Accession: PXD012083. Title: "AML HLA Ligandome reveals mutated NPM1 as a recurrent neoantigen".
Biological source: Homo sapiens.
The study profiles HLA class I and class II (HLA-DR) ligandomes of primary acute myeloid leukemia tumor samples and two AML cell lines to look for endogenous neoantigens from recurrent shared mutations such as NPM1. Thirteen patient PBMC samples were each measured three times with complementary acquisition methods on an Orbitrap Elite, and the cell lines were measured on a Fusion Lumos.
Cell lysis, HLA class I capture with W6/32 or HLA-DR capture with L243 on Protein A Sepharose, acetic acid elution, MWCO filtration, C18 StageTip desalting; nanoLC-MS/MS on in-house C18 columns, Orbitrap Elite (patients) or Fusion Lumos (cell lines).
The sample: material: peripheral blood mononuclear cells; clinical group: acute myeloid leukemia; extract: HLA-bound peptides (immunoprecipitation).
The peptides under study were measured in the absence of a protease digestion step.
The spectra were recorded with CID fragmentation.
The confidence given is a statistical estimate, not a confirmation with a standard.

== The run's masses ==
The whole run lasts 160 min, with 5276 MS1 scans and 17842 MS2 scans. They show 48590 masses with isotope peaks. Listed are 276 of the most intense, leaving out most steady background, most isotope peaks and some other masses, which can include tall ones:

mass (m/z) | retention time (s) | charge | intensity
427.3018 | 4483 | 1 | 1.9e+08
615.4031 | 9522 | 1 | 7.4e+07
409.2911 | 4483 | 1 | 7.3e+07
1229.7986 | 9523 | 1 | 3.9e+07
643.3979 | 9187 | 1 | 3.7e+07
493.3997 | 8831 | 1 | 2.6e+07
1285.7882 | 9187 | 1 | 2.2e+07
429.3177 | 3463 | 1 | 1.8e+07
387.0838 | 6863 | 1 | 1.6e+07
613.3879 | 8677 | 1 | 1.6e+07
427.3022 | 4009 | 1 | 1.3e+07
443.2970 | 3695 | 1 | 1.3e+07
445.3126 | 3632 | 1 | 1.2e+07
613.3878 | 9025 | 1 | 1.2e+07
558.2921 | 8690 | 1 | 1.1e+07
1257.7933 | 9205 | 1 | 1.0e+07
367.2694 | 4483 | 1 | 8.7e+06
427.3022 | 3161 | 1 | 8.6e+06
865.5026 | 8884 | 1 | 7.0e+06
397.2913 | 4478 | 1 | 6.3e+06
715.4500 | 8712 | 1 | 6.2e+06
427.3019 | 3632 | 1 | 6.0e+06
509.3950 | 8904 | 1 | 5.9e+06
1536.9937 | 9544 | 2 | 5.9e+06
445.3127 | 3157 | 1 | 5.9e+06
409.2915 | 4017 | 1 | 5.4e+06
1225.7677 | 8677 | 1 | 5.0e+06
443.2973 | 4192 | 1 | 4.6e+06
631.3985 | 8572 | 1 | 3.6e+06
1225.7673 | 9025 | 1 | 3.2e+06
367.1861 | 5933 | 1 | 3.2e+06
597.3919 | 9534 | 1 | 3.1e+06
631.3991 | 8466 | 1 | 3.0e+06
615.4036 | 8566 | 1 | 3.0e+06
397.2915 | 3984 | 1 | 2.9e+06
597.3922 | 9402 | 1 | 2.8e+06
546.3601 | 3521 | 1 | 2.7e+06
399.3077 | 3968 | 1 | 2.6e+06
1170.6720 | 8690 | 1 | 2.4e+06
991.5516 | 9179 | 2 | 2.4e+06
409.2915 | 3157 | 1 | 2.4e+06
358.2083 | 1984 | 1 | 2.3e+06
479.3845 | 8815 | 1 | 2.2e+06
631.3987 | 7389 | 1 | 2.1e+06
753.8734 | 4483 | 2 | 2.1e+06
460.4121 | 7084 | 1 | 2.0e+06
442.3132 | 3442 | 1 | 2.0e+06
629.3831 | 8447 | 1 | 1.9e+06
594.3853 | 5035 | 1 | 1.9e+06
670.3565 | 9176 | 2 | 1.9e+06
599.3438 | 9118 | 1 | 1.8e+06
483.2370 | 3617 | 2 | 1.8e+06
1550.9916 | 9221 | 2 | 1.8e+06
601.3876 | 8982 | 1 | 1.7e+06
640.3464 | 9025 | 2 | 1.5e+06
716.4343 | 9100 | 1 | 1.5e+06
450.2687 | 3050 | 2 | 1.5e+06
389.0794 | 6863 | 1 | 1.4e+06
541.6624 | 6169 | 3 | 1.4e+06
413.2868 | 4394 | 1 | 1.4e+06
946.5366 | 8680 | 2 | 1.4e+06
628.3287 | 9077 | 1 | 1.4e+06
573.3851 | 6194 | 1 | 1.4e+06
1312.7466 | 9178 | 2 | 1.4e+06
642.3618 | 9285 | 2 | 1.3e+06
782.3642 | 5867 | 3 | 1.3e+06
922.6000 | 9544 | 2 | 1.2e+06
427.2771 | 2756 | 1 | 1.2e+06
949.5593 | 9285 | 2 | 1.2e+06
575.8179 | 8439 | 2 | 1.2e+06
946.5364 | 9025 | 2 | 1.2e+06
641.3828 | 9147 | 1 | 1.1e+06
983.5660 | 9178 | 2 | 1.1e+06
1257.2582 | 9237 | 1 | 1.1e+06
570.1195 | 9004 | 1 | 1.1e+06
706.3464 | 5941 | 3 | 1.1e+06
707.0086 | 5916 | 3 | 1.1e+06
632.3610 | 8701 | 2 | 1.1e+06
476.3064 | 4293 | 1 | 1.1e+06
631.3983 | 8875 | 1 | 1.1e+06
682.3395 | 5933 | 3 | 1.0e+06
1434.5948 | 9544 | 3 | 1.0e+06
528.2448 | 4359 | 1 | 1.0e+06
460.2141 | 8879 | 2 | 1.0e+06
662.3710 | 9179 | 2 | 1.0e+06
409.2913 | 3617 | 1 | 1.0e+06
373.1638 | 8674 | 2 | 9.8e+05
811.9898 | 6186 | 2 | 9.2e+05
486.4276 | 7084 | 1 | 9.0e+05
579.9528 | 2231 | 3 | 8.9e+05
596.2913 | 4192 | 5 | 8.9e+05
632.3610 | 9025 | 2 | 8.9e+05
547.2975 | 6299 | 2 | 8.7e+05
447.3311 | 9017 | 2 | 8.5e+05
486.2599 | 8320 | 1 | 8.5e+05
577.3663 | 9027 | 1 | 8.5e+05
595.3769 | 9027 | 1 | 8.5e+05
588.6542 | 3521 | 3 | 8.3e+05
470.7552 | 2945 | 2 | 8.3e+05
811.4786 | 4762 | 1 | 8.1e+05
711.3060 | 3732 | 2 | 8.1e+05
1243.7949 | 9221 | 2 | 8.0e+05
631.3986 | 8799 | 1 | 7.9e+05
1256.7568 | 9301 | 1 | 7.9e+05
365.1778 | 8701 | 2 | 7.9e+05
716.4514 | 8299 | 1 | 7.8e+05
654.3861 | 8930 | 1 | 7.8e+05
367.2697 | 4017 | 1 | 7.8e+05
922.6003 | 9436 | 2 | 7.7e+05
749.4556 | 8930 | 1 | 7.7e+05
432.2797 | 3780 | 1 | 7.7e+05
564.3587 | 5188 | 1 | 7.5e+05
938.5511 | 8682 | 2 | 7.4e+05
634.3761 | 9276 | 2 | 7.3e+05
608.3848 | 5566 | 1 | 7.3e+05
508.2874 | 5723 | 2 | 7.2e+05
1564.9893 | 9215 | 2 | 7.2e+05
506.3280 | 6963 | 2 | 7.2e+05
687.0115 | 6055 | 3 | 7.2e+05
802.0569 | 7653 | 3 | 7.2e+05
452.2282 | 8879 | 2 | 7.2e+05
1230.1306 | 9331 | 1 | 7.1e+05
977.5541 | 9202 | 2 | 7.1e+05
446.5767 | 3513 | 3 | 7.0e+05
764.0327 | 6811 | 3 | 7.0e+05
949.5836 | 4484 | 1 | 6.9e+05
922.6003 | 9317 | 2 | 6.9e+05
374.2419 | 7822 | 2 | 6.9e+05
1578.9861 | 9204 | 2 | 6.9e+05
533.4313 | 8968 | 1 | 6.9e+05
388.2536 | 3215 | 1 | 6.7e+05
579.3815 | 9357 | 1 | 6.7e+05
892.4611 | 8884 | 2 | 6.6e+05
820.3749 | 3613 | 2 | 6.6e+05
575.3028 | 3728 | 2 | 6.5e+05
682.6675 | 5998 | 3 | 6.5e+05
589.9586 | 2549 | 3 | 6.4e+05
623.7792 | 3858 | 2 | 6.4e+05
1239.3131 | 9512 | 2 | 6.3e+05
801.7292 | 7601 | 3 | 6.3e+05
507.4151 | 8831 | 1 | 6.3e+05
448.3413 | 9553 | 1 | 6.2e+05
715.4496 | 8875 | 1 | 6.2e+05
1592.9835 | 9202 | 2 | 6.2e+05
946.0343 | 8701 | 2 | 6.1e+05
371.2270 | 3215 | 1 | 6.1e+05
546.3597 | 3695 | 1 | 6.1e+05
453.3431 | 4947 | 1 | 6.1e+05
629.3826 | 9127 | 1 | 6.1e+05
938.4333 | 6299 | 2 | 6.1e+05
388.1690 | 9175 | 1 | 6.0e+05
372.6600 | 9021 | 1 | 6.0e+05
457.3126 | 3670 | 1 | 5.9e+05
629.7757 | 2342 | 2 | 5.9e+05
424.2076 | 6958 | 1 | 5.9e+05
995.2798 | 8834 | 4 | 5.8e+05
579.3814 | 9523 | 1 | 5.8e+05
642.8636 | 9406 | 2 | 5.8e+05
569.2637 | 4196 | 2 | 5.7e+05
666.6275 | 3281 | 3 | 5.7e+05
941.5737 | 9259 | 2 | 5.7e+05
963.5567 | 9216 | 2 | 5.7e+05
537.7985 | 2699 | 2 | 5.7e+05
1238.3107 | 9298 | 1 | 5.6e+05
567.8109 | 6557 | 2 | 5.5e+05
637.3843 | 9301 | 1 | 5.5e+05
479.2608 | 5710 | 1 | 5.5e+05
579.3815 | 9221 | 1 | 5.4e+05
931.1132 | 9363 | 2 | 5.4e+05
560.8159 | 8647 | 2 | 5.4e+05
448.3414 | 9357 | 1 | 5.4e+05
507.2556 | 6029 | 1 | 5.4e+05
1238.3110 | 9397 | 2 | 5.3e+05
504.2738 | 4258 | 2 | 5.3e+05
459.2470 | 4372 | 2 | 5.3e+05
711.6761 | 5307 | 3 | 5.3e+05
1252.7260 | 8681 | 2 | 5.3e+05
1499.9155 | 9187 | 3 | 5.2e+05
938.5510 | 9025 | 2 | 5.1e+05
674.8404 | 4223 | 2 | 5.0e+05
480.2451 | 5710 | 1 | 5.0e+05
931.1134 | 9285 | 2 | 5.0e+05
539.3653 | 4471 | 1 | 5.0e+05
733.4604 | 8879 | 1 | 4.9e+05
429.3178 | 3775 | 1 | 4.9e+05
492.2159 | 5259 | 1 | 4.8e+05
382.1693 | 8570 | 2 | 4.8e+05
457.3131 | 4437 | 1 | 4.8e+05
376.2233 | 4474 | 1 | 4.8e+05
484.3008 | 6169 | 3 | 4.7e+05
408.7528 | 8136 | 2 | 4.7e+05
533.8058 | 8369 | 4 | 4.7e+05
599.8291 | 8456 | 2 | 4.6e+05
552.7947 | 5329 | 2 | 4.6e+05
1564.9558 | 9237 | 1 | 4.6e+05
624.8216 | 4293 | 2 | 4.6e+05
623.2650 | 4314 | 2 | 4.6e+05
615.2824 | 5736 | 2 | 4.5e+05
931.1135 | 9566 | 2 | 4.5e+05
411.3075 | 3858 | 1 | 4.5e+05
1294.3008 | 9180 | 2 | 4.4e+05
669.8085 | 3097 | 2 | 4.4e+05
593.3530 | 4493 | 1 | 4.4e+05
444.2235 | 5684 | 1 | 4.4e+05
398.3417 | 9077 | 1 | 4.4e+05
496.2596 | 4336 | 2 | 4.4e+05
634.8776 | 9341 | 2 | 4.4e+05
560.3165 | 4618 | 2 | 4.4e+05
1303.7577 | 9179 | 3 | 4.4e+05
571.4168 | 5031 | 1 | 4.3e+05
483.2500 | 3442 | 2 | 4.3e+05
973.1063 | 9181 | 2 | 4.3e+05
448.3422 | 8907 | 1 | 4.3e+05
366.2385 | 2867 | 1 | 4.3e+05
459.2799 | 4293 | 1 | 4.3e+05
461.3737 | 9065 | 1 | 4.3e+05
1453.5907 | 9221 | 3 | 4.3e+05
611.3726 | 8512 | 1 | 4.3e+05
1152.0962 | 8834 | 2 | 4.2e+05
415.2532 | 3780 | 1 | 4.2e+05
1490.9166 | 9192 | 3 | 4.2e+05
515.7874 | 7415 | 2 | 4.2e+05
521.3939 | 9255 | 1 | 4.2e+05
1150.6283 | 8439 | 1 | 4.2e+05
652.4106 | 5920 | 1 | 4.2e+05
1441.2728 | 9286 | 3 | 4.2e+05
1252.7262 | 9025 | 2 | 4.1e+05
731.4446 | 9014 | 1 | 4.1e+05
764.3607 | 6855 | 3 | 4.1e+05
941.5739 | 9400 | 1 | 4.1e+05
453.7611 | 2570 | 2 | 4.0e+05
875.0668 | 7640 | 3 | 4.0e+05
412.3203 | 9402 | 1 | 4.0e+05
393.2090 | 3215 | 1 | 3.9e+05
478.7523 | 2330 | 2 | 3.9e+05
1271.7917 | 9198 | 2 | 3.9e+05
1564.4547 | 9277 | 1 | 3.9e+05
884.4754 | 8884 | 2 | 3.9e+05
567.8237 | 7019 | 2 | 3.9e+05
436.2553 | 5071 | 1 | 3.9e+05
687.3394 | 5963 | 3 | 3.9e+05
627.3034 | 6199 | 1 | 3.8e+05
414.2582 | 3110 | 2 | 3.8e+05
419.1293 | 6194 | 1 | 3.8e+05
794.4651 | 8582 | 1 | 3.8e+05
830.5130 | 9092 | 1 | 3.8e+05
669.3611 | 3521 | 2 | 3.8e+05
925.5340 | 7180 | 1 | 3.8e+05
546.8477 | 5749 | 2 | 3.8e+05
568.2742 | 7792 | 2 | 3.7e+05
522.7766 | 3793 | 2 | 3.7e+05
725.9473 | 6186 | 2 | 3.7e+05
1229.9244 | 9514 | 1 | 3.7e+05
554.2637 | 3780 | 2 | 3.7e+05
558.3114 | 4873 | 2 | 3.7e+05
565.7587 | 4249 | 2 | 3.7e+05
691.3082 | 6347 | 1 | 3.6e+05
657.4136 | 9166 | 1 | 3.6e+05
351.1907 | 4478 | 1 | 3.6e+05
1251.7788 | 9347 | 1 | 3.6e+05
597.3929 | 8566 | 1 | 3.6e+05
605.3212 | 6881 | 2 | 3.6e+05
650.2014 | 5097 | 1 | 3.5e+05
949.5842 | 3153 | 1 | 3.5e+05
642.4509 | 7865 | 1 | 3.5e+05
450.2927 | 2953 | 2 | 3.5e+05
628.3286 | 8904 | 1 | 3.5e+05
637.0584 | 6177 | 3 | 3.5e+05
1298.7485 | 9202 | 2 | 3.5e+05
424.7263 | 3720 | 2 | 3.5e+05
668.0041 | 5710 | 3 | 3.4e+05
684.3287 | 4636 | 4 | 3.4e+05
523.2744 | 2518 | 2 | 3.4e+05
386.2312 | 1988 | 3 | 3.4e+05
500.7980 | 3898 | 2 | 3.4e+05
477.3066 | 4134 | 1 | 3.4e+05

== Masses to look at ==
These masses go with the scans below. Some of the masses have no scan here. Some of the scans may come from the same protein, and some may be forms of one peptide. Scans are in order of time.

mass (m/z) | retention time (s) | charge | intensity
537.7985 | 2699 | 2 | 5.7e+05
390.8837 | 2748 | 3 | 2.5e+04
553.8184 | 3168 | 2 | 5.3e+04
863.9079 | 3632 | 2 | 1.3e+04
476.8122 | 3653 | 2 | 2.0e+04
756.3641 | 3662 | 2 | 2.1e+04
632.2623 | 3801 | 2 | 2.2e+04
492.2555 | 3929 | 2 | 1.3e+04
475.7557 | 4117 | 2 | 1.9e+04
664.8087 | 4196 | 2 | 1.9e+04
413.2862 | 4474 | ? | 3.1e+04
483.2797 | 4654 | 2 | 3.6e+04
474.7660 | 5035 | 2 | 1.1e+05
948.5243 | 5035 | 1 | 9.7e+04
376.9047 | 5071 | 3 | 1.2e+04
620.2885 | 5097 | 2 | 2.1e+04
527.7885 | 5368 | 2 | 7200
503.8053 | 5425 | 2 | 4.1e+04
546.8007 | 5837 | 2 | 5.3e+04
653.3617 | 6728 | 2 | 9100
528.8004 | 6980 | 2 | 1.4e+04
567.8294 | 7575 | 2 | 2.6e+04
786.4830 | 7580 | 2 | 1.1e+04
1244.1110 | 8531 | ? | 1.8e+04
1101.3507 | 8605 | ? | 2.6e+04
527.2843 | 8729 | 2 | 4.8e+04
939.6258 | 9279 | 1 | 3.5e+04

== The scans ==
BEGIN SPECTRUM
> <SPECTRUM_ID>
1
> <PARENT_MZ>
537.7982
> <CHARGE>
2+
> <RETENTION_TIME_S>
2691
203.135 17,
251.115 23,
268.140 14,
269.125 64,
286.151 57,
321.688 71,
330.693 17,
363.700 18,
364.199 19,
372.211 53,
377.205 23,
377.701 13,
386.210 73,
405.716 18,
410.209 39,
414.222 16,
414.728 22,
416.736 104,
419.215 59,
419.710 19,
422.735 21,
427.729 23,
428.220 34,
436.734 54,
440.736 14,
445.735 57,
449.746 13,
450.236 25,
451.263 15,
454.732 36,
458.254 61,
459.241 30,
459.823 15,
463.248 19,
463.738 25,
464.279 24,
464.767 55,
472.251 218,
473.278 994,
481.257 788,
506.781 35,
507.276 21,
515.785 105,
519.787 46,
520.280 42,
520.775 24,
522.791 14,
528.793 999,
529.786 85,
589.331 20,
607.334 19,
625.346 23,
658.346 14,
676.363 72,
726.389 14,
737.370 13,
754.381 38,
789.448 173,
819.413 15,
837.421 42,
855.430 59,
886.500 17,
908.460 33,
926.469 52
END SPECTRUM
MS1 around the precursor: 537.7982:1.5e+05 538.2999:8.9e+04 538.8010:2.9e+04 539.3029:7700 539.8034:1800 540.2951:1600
Leading candidate: ERLSRETAL, 0.99
From: Signal transducer and activator of transcription 5A (STAT5A, P42229) (or a close relative)
Interpreted peaks:
mz,ion
528.793,precursor-H2O 2+
473.278,y_8 2+
472.251,b_8 2+
789.448,y_7
386.210,b_6 2+
676.363,y_6
321.688,b_5 2+
269.125,b_2-NH3
855.430,b_7-NH3
286.151,b_2
464.767,y_8-NH3 2+
436.734,b_7 2+
926.469,b_8-NH3
754.381,b_6-NH3
428.220,b_7-NH3 2+
463.738,b_8-NH3 2+
377.205,b_6-H2O 2+
427.729,b_7-H2O 2+
625.346,b_5-NH3
589.331,y_5
463.248,b_8-H2O 2+
268.140,b_2-H2O
658.346,y_6-H2O

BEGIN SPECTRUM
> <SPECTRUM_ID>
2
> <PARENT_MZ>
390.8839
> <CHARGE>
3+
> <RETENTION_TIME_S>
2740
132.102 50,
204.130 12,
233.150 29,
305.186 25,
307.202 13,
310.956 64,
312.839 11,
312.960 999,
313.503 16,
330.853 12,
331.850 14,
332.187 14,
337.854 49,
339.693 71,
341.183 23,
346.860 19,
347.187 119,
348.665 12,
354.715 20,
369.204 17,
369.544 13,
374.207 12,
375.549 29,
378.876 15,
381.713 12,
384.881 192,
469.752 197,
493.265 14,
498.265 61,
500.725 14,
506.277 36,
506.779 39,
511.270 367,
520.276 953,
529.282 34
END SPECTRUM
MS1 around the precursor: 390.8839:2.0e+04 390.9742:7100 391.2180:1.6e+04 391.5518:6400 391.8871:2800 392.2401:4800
Leading candidate: LRHDRPYTL, 0.99
From: Peptidylprolyl isomerase domain and WD repeat-containing protein 1 (PPWD1, Q96BP3)
Interpreted peaks:
mz,ion
520.276,b_8 2+
511.270,b_8-H2O 2+
469.752,b_7 2+
384.881,precursor-H2O 3+
339.693,b_5 2+
132.102,y_1
529.282,y_8 2+
233.150,y_2
493.265,y_4
204.130,b_3 2+

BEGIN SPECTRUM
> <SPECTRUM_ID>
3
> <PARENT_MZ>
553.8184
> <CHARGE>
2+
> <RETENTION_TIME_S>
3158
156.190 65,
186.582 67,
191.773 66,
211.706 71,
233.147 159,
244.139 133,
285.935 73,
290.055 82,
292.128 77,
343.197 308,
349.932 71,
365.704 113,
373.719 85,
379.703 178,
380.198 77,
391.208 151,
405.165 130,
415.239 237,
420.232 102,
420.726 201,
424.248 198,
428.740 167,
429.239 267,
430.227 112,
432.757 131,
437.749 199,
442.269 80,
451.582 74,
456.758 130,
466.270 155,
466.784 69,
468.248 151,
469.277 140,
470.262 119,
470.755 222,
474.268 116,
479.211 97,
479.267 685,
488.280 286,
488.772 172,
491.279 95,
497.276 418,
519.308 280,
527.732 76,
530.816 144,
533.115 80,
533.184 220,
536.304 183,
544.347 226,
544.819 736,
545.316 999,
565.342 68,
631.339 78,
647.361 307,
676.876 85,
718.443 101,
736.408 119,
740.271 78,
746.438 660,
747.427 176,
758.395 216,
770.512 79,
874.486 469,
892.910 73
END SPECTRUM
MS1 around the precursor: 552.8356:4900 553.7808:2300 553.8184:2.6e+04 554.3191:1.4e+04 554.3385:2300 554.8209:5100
Leading candidate: SRFKQVQTL, 0.99
From: Protein TESPA1 (TESPA1, A2RU30)
Interpreted peaks:
mz,ion
545.316,precursor-NH3 2+
544.819,precursor-H2O 2+
479.267,b_8-H2O 2+
746.438,b_6
874.486,b_7
343.197,y_3-H2O
647.361,b_5
488.280,b_8 2+
519.308,b_4
429.239,b_7-NH3 2+
437.749,b_7 2+
428.740,b_7-H2O 2+
233.147,y_2
391.208,b_3
244.139,b_2
373.719,b_6 2+
442.269,y_4-H2O

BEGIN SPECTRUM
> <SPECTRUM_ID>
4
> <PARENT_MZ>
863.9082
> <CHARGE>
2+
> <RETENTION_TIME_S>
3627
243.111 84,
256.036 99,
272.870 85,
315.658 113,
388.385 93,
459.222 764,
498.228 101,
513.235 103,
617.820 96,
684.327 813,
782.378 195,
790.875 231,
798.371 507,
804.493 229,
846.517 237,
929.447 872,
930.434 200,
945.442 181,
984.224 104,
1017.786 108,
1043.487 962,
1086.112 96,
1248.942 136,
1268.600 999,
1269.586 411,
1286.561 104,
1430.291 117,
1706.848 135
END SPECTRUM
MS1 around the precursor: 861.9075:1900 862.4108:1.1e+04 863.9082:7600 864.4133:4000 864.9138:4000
Leading candidate: ASLNHSTAFNPQPQSQ, 0.90
From: Runt-related transcription factor 1 (RUNX1, Q01196)
Interpreted peaks:
mz,ion
1268.600,b_12
1043.487,b_10
929.447,b_9
684.327,y_6
459.222,y_4
798.371,y_7
790.875,b_15 2+
782.378,b_8
945.442,y_8

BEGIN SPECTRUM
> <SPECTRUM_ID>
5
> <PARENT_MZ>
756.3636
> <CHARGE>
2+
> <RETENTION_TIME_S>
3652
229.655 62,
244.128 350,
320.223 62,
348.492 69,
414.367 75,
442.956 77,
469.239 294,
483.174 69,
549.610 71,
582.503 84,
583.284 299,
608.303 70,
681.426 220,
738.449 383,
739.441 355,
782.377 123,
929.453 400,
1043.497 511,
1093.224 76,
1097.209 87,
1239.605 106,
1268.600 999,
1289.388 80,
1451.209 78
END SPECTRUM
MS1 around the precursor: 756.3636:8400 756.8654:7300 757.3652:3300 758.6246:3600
Compared with scan 4, the neutral mass is about 215.09 Da lighter. The peaks in common include that scan's b_8, b_9, b_10 and b_12. Moved by the same mass: scan 4's y_4 to 244.128 (y_2 here), y_6 to 469.239 (y_4 here), y_7 to 583.284 (y_5 here).
Leading candidate: ASLNHSTAFNPQPQ, 0.90
From: Runt-related transcription factor 1 (RUNX1, Q01196)
Interpreted peaks:
mz,ion
1268.600,b_12
1043.497,b_10
929.453,b_9
244.128,y_2
583.284,y_5
469.239,y_4
782.377,b_8

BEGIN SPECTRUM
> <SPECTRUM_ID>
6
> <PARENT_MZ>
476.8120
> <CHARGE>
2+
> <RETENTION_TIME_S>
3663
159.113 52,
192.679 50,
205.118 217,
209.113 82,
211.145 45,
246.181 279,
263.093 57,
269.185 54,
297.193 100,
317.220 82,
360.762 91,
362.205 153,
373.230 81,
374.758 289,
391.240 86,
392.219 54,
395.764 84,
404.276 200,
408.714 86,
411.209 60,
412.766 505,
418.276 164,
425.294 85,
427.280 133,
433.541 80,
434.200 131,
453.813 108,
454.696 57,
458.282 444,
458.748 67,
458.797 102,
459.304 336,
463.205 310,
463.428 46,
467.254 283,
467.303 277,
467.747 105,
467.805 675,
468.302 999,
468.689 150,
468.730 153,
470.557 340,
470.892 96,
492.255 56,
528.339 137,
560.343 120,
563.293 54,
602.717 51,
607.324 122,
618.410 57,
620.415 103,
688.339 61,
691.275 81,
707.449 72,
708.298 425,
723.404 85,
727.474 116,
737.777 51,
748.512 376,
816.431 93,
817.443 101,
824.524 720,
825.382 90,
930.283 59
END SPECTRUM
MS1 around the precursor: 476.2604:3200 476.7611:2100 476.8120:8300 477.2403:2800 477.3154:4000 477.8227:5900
Leading candidate: KPAKPLISV, 0.99
From: Zinc finger MYM-type protein 1 (ZMYM1, Q5SVZ6)
Interpreted peaks:
mz,ion
468.302,precursor-NH3 2+
824.524,y_8
467.805,precursor-H2O 2+
412.766,y_8 2+
748.512,b_7
374.758,b_7 2+
205.118,y_2
418.276,b_8 2+
528.339,y_5
727.474,y_7
620.415,PAKPLI internal
297.193,b_3
211.145,PL internal

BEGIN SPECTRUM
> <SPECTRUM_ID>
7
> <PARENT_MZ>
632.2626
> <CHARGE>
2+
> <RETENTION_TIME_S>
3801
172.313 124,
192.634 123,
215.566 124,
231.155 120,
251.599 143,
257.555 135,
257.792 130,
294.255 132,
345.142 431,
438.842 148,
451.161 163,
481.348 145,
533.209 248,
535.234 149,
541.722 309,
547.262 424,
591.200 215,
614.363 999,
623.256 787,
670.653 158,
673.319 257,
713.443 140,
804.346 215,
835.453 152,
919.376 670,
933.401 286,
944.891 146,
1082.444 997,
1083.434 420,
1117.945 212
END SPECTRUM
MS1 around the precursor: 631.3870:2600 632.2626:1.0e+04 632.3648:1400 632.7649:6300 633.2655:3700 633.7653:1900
Leading candidate: NSEEMKEAYY, 0.99
From: Serine/threonine-protein kinase RIO3 (RIOK3, O14730)
Interpreted peaks:
mz,ion
1082.444,b_9
623.256,precursor-H2O 2+
919.376,b_8
345.142,y_2
541.722,b_9 2+
933.401,y_7
673.319,y_5
533.209,b_9-NH3 2+
804.346,y_6
591.200,b_5

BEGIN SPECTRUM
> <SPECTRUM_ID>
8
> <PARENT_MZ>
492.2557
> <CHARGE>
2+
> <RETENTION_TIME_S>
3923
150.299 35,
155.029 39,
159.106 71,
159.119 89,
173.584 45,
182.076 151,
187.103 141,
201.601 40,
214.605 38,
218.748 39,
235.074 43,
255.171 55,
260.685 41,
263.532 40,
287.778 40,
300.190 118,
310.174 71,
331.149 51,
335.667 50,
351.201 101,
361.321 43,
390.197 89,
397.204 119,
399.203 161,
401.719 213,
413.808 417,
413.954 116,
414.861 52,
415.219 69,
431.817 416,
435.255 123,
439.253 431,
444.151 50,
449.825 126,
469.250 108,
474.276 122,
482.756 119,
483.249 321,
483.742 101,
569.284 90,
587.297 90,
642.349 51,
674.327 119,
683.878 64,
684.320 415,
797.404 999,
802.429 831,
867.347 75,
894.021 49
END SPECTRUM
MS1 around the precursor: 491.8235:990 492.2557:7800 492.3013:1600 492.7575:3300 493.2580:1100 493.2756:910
Leading candidate: SVIDTASKY, 0.98
From: Rho guanine nucleotide exchange factor 17 (ARHGEF17, Q96PE2)
Interpreted peaks:
mz,ion
797.404,y_7
802.429,b_8
684.320,y_6
483.249,precursor-H2O 2+
401.719,b_8 2+
399.203,y_7 2+
674.327,b_7
397.204,y_3
300.190,b_3
483.742,precursor-NH3 2+
569.284,y_5
587.297,b_6
390.197,y_7-H2O 2+
310.174,y_2
415.219,b_4

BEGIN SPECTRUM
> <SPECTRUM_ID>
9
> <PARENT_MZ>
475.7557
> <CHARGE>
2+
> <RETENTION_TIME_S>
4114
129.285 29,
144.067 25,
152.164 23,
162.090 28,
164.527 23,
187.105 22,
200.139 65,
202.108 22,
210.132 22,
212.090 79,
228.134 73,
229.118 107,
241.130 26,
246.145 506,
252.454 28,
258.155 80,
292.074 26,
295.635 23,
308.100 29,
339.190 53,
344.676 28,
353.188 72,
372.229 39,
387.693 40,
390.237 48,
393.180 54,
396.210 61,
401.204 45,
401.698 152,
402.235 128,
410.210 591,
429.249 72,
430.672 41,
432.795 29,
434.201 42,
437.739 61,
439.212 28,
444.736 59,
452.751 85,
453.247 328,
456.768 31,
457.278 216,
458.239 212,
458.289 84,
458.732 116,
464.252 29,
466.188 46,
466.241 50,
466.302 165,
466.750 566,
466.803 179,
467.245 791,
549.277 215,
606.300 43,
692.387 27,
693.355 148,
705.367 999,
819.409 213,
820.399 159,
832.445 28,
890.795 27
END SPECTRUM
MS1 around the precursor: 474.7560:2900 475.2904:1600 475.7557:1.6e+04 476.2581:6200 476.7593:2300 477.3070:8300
Leading candidate: TRYQGVNL, 0.98
From: Polyadenylate-binding protein 1 (PABPC1, P11940)
Interpreted peaks:
mz,ion
705.367,b_6
467.245,precursor-NH3 2+
410.210,b_7 2+
466.750,precursor-H2O 2+
246.145,y_2
549.277,b_4
819.409,b_7
401.698,b_7-NH3 2+
693.355,y_6
402.235,y_4
229.118,y_2-NH3
258.155,b_2
228.134,y_2-H2O
353.188,b_6 2+
401.204,b_7-H2O 2+
606.300,b_5
344.676,b_6-NH3 2+
241.130,b_2-NH3

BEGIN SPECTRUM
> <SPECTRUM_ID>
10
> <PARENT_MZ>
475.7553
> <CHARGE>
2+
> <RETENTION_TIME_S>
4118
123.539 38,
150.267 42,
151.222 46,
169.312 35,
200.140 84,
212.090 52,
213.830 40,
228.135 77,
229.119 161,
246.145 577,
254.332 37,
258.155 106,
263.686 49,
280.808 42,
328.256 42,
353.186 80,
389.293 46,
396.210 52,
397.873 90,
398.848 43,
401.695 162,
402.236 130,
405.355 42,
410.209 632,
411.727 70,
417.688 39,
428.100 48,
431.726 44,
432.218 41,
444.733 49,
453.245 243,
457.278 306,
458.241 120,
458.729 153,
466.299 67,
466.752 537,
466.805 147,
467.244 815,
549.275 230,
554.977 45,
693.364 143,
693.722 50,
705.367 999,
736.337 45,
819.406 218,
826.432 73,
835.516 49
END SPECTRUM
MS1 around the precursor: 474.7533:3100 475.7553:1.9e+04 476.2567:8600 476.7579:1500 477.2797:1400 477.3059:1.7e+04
Same precursor as scan 9 and at about the same time. Shared peaks include scan 9's b_4, b_6, b_6 2+, b_7, b_7 2+, y_2, y_4 and y_6.
Leading candidate: TRYQGVNL, 0.90
From: Polyadenylate-binding protein 1 (PABPC1, P11940)
Interpreted peaks:
mz,ion
705.367,b_6
467.244,precursor-NH3 2+
410.209,b_7 2+
246.145,y_2
466.752,precursor-H2O 2+
549.275,b_4
819.406,b_7
401.695,b_7-NH3 2+
229.119,y_2-NH3
693.364,y_6
402.236,y_4
258.155,b_2
353.186,b_6 2+
228.135,y_2-H2O

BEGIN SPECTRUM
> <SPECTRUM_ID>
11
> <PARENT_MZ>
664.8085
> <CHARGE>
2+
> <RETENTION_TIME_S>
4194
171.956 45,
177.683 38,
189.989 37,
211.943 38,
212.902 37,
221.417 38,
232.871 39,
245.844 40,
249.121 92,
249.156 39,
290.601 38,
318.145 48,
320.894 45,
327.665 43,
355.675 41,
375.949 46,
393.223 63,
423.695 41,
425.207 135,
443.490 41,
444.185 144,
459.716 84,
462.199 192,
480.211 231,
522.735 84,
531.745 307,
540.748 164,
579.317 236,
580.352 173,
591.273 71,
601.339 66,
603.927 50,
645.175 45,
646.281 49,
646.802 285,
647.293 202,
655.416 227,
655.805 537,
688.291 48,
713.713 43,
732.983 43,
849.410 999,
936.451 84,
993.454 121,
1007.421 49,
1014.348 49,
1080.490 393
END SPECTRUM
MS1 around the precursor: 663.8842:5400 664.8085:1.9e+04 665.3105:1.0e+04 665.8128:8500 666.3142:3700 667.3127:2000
Leading candidate: FTSGSPEETAFR, 0.99
From: Dynamin-like GTPase OPA1, mitochondrial (OPA1, O60313)
Interpreted peaks:
mz,ion
849.410,y_7
655.805,precursor-H2O 2+
1080.490,y_10
531.745,y_10-H2O 2+
480.211,b_5
462.199,b_5-H2O
540.748,y_10 2+
425.207,y_7 2+
993.454,y_9
249.121,b_2
936.451,y_8
459.716,y_8-H2O 2+
591.273,y_11 2+
393.223,y_3
1007.421,b_10
688.291,b_7-H2O
318.145,b_3-H2O

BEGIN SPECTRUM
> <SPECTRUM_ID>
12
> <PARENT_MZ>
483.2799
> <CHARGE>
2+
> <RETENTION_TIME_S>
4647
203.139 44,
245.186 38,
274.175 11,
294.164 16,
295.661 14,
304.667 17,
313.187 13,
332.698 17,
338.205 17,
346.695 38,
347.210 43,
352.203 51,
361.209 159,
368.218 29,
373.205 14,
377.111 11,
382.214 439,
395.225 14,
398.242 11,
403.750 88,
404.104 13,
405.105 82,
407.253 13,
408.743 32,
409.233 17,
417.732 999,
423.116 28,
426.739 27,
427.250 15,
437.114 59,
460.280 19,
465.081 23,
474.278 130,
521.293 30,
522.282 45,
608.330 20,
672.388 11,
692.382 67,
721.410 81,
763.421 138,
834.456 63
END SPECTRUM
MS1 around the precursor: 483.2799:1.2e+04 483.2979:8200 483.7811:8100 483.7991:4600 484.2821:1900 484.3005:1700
Leading candidate: HRIDGLAAL, 0.99
From: BCL-6 corepressor (BCOR, Q6W2J9)
Interpreted peaks:
mz,ion
417.732,b_8 2+
382.214,b_7 2+
763.421,b_7
474.278,precursor-H2O 2+
692.382,b_6
834.456,b_8
522.282,b_4
203.139,y_2
346.695,b_6 2+
294.164,b_2
373.205,b_7-H2O 2+
313.187,GLAA internal
407.253,b_3
274.175,y_3
672.388,y_7

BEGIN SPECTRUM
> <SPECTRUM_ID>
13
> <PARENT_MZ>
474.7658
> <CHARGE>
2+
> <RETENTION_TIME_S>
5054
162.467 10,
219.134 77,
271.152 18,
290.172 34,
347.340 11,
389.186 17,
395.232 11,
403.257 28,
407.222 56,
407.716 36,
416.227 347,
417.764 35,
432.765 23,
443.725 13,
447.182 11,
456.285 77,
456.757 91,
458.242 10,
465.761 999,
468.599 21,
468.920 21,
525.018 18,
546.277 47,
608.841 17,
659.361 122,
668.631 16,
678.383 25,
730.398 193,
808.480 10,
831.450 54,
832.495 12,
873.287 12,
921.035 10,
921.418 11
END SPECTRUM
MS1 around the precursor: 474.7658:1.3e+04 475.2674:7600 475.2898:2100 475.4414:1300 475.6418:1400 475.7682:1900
Leading candidate: NRFQIATV, 0.99
From: Proteasome subunit beta type-4 (PSMB4, P28070)
Interpreted peaks:
mz,ion
465.761,precursor-H2O 2+
416.227,b_7 2+
730.398,b_6
659.361,b_5
219.134,y_2
407.222,b_7-H2O 2+
831.450,b_7
546.277,b_4
407.716,b_7-NH3 2+
290.172,y_3
403.257,y_4
678.383,y_6
271.152,b_2

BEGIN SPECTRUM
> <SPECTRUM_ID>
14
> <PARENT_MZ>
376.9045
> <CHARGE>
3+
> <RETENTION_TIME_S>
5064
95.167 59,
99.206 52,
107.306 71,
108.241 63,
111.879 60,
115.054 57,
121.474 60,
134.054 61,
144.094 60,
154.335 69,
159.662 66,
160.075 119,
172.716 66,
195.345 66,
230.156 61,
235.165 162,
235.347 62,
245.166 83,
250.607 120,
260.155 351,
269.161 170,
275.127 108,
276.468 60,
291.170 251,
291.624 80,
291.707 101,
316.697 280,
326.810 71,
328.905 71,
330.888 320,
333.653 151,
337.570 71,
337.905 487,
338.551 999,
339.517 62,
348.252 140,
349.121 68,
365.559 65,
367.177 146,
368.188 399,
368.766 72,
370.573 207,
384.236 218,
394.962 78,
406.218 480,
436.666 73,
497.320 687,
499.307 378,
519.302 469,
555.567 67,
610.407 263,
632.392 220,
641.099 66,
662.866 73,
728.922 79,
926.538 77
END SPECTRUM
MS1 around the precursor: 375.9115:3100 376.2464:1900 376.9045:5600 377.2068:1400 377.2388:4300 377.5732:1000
Leading candidate: NRLLLLHHL, 0.99
From: E3 ubiquitin-protein ligase HERC2 (HERC2, O95714)
Interpreted peaks:
mz,ion
497.320,b_4
406.218,y_3
519.302,y_4
499.307,b_8 2+
260.155,y_4 2+
316.697,y_5 2+
610.407,b_5
632.392,y_5
384.236,b_3
269.161,y_2

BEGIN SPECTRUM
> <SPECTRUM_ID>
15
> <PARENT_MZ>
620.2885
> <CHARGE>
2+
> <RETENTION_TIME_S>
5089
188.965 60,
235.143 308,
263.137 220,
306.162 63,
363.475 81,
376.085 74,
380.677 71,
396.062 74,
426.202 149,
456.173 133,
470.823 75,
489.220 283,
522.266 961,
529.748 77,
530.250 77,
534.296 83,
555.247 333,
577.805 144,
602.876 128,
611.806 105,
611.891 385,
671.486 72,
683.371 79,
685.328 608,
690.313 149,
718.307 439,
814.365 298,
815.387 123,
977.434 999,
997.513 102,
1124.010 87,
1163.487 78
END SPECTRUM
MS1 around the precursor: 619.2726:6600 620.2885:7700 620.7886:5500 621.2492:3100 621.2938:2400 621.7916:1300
Leading candidate: YVYEYPSRY, 0.99
From: Enhancer of filamentation 1 (NEDD9, Q14511)
Interpreted peaks:
mz,ion
977.434,y_7
522.266,y_4
685.328,y_5
718.307,b_5
555.247,b_4
235.143,a_2
814.365,y_6
489.220,y_7 2+
263.137,b_2
690.313,a_5
426.202,b_3
456.173,YEY internal
530.250,b_8 2+ iso1
529.748,b_8 2+

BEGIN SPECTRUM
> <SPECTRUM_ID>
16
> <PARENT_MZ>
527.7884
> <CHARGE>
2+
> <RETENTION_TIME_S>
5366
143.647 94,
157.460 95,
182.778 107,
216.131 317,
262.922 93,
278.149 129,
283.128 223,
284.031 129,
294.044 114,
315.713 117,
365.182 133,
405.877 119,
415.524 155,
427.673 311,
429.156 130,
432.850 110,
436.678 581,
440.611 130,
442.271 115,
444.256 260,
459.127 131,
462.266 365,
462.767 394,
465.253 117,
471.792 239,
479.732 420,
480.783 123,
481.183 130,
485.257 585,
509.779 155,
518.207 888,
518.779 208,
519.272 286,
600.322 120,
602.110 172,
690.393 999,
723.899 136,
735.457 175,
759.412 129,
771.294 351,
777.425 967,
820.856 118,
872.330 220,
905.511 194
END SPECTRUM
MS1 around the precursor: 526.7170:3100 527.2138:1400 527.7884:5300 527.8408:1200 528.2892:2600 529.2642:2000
Leading candidate: SIRSFVSKM, 0.98
From: Trafficking protein particle complex subunit 1 (TRAPPC1, Q9Y5R8)
Interpreted peaks:
mz,ion
690.393,b_6
777.425,b_7
462.266,FVSK internal
519.272,precursor-NH3 2+
444.256,b_4
518.779,precursor-H2O 2+
905.511,b_8
365.182,y_3
759.412,b_7-H2O
278.149,y_2

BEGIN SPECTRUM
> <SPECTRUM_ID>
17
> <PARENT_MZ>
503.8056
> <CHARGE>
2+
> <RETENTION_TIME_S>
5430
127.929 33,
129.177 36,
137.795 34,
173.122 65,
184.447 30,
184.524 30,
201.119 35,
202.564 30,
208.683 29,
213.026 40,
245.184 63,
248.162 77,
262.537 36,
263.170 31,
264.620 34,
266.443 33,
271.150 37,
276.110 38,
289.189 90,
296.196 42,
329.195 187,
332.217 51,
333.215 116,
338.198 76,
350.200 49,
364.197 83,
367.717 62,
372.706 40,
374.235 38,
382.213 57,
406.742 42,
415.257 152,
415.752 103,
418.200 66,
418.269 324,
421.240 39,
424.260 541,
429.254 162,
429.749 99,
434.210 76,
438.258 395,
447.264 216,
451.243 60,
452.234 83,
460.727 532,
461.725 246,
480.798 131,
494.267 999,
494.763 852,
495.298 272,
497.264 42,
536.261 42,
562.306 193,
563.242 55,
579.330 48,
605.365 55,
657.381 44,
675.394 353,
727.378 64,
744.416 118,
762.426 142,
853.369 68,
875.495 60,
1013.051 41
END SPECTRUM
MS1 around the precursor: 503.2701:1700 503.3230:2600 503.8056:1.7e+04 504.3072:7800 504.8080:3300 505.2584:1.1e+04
Leading candidate: NRYKISLL, 0.99
From: Cell cycle checkpoint protein RAD1 (RAD1, O60671)
Interpreted peaks:
mz,ion
438.258,b_7 2+
675.394,b_5
495.298,precursor-NH3 2+
562.306,b_4
329.195,b_5-H2O 2+
429.254,b_7-H2O 2+
762.426,b_6
744.416,b_6-H2O
429.749,b_7-NH3 2+
434.210,b_3
338.198,b_5 2+
245.184,y_2
875.495,b_7
332.217,y_3
657.381,b_5-H2O
372.706,b_6-H2O 2+
271.150,b_2

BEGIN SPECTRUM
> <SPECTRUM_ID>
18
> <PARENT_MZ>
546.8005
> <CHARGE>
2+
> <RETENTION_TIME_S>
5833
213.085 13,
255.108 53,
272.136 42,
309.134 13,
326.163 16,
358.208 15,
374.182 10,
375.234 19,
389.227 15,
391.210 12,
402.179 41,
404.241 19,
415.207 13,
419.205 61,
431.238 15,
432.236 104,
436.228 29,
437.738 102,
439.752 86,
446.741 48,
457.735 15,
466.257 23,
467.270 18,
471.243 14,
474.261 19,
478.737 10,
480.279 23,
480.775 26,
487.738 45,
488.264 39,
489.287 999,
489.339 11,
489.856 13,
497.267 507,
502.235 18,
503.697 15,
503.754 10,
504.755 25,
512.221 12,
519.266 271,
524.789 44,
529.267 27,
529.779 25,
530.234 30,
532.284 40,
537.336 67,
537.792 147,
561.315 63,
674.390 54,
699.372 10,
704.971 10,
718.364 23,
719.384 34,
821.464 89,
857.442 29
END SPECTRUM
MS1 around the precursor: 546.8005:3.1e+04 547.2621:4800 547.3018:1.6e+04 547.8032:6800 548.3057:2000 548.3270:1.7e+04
Leading candidate: DRFIWRTV, 0.99
From: 72 kDa type IV collagenase (MMP2, P08253)
Interpreted peaks:
mz,ion
489.287,y_7 2+
537.792,precursor-H2O 2+
437.738,b_6 2+
821.464,y_6
561.315,y_4
419.205,b_3
674.390,y_5
255.108,b_2-NH3
272.136,b_2
402.179,b_3-NH3
532.284,b_4
488.264,b_7 2+
857.442,b_6-NH3
480.775,y_7-NH3 2+
480.279,y_7-H2O 2+
718.364,b_5
375.234,y_3
358.208,y_3-NH3
391.210,a_3

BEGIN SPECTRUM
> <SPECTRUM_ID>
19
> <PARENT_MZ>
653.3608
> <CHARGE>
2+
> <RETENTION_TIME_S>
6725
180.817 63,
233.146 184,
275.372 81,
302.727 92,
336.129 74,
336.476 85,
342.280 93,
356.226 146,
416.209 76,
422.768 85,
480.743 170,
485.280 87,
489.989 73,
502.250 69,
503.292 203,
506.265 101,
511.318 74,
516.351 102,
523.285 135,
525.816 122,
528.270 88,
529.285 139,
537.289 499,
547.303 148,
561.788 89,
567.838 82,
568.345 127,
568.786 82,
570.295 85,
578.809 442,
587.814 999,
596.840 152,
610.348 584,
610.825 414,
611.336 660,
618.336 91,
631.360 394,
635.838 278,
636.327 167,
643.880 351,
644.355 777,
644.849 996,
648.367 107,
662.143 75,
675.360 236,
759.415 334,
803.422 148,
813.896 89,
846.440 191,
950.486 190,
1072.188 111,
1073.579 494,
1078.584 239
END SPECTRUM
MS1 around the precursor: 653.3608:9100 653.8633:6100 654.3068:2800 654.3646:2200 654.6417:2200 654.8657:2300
Leading candidate: NLKFQGASNLTL, 0.99
From: ATP-dependent RNA helicase DDX18 (DDX18, Q9NVP1)
Interpreted peaks:
mz,ion
587.814,b_11 2+
644.849,precursor-NH3 2+
644.355,precursor-H2O 2+
537.289,b_10 2+
1073.579,b_10
578.809,b_11-H2O 2+
631.360,b_5
759.415,b_7
1078.584,y_10
675.360,y_7
503.292,b_4
846.440,b_8
950.486,y_9
233.146,y_2
480.743,b_9 2+
803.422,y_8
547.303,y_5
356.226,b_3
529.285,y_5-H2O
618.336,y_6
485.280,b_4-H2O
416.209,SNLT internal

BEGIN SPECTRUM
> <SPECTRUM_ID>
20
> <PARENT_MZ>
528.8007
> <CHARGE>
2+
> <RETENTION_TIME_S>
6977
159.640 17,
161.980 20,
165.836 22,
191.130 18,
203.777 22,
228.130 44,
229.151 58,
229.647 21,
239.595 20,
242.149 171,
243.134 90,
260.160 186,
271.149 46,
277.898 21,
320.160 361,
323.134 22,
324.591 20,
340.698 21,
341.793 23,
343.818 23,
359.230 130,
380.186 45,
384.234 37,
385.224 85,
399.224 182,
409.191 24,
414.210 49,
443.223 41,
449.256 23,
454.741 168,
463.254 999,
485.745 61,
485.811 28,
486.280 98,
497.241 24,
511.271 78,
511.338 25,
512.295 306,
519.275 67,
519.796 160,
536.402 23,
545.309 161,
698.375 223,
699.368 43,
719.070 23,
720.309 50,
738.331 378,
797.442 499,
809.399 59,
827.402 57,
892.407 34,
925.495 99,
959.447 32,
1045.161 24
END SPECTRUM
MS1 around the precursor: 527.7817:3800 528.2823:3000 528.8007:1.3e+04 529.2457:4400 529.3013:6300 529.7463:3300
Leading candidate: NRLQWVQL, 0.99
From: General transcription factor 3C polypeptide 4 (GTF3C4, Q9UKN8)
Interpreted peaks:
mz,ion
463.254,b_7 2+
797.442,b_6
512.295,b_4
698.375,b_5
260.160,y_2
399.224,b_6 2+
242.149,y_2-H2O
454.741,b_7-NH3 2+
545.309,y_4
519.796,precursor-H2O 2+
359.230,y_3
925.495,b_7
243.134,y_2-NH3
271.149,b_2
384.234,b_3

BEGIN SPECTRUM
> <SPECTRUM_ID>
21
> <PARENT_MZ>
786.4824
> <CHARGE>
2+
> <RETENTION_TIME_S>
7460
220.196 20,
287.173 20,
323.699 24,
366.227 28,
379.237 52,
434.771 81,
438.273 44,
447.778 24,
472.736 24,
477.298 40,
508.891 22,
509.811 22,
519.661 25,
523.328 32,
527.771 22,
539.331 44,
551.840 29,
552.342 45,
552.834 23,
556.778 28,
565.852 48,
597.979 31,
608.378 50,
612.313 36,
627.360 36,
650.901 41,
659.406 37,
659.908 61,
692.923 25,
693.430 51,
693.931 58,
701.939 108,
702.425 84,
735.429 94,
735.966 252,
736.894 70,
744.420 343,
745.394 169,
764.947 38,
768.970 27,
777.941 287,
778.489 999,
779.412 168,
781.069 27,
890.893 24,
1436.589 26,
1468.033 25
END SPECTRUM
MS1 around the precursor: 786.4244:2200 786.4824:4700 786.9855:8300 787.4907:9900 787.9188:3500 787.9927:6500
Leading candidate: unidentified

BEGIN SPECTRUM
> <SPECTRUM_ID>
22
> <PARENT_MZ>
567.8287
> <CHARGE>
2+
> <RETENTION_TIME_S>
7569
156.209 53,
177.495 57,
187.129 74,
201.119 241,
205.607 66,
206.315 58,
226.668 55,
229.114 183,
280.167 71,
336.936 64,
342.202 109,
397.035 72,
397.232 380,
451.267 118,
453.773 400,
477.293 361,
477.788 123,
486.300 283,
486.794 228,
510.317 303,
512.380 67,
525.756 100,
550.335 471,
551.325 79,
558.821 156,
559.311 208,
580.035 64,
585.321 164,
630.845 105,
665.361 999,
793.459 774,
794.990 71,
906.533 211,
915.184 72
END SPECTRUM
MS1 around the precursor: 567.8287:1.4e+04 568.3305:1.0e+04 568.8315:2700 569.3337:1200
Leading candidate: DLIKDVLRY, 0.99
From: F-BAR domain only protein 1 (FCHO1, O14526)
Interpreted peaks:
mz,ion
665.361,y_5
793.459,y_6
550.335,y_4
453.773,y_7 2+
397.232,y_6 2+
477.293,b_8 2+
510.317,y_8 2+
906.533,y_7
559.311,precursor-NH3 2+
229.114,b_2
585.321,b_5
558.821,precursor-H2O 2+
451.267,y_3
342.202,b_3

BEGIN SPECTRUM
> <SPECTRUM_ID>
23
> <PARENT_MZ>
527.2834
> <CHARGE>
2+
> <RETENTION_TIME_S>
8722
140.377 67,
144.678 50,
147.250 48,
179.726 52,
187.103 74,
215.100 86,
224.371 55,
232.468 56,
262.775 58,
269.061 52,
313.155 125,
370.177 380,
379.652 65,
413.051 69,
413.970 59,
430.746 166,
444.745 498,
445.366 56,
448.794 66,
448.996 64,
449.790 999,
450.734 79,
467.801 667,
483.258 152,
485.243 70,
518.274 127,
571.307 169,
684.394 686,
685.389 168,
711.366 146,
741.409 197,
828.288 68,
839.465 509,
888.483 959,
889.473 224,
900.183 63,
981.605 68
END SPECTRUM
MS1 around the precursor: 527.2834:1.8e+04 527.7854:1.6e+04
Leading candidate: DVKDLIGFF, 0.99
From: Membrane-bound transcription factor site-2 protease (MBTPS2, O43462)
Interpreted peaks:
mz,ion
888.483,b_8
684.394,b_6
839.465,y_7
444.745,b_8 2+
370.177,y_3
741.409,b_7
571.307,b_5
483.258,y_4
711.366,y_6
518.274,precursor-H2O 2+
313.155,y_2
215.100,b_2

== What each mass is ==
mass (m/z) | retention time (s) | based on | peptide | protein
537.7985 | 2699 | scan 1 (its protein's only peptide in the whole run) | ERLSRETAL | STAT5A (or a close relative) (rests on one peptide)
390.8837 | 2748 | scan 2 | LRHDRPYTL | PPWD1
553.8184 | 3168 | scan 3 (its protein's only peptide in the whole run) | SRFKQVQTL | TESPA1 (rests on one peptide)
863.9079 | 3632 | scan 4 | ASLNHSTAFNPQPQSQ | RUNX1
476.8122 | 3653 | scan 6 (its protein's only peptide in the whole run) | KPAKPLISV | ZMYM1 (rests on one peptide)
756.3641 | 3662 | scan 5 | ASLNHSTAFNPQPQ | RUNX1
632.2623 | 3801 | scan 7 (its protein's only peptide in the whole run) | NSEEMKEAYY | RIOK3 (rests on one peptide)
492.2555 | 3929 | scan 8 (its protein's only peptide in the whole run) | SVIDTASKY | ARHGEF17 (rests on one peptide)
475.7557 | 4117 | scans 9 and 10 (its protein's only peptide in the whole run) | TRYQGVNL | PABPC1 (rests on one peptide)
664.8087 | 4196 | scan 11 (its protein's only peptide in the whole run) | FTSGSPEETAFR | OPA1 (rests on one peptide)
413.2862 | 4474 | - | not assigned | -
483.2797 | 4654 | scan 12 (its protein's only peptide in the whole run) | HRIDGLAAL | BCOR (rests on one peptide)
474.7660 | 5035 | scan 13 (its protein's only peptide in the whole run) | NRFQIATV | PSMB4 (rests on one peptide)
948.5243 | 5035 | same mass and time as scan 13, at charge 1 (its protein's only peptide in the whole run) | NRFQIATV | PSMB4 (rests on one peptide)
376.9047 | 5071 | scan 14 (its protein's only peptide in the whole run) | NRLLLLHHL | HERC2 (rests on one peptide)
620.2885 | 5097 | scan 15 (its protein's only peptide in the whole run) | YVYEYPSRY | NEDD9 (rests on one peptide)
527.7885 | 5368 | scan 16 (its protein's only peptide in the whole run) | SIRSFVSKM | TRAPPC1 (rests on one peptide)
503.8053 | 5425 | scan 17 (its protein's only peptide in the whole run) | NRYKISLL | RAD1 (rests on one peptide)
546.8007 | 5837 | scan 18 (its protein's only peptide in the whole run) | DRFIWRTV | MMP2 (rests on one peptide)
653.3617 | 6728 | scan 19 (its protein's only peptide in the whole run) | NLKFQGASNLTL | DDX18 (rests on one peptide)
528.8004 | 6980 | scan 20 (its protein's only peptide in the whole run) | NRLQWVQL | GTF3C4 (rests on one peptide)
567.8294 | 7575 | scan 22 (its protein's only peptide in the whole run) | DLIKDVLRY | FCHO1 (rests on one peptide)
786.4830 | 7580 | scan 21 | not assigned | -
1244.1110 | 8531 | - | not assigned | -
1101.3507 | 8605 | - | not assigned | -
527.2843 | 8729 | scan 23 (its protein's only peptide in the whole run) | DVKDLIGFF | MBTPS2 (rests on one peptide)
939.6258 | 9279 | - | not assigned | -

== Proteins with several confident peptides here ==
- Scans 4 and 5: 2 peptides of Runt-related transcription factor 1 (RUNX1, Q01196). These scans cover residues 224-239 of its 453 residues.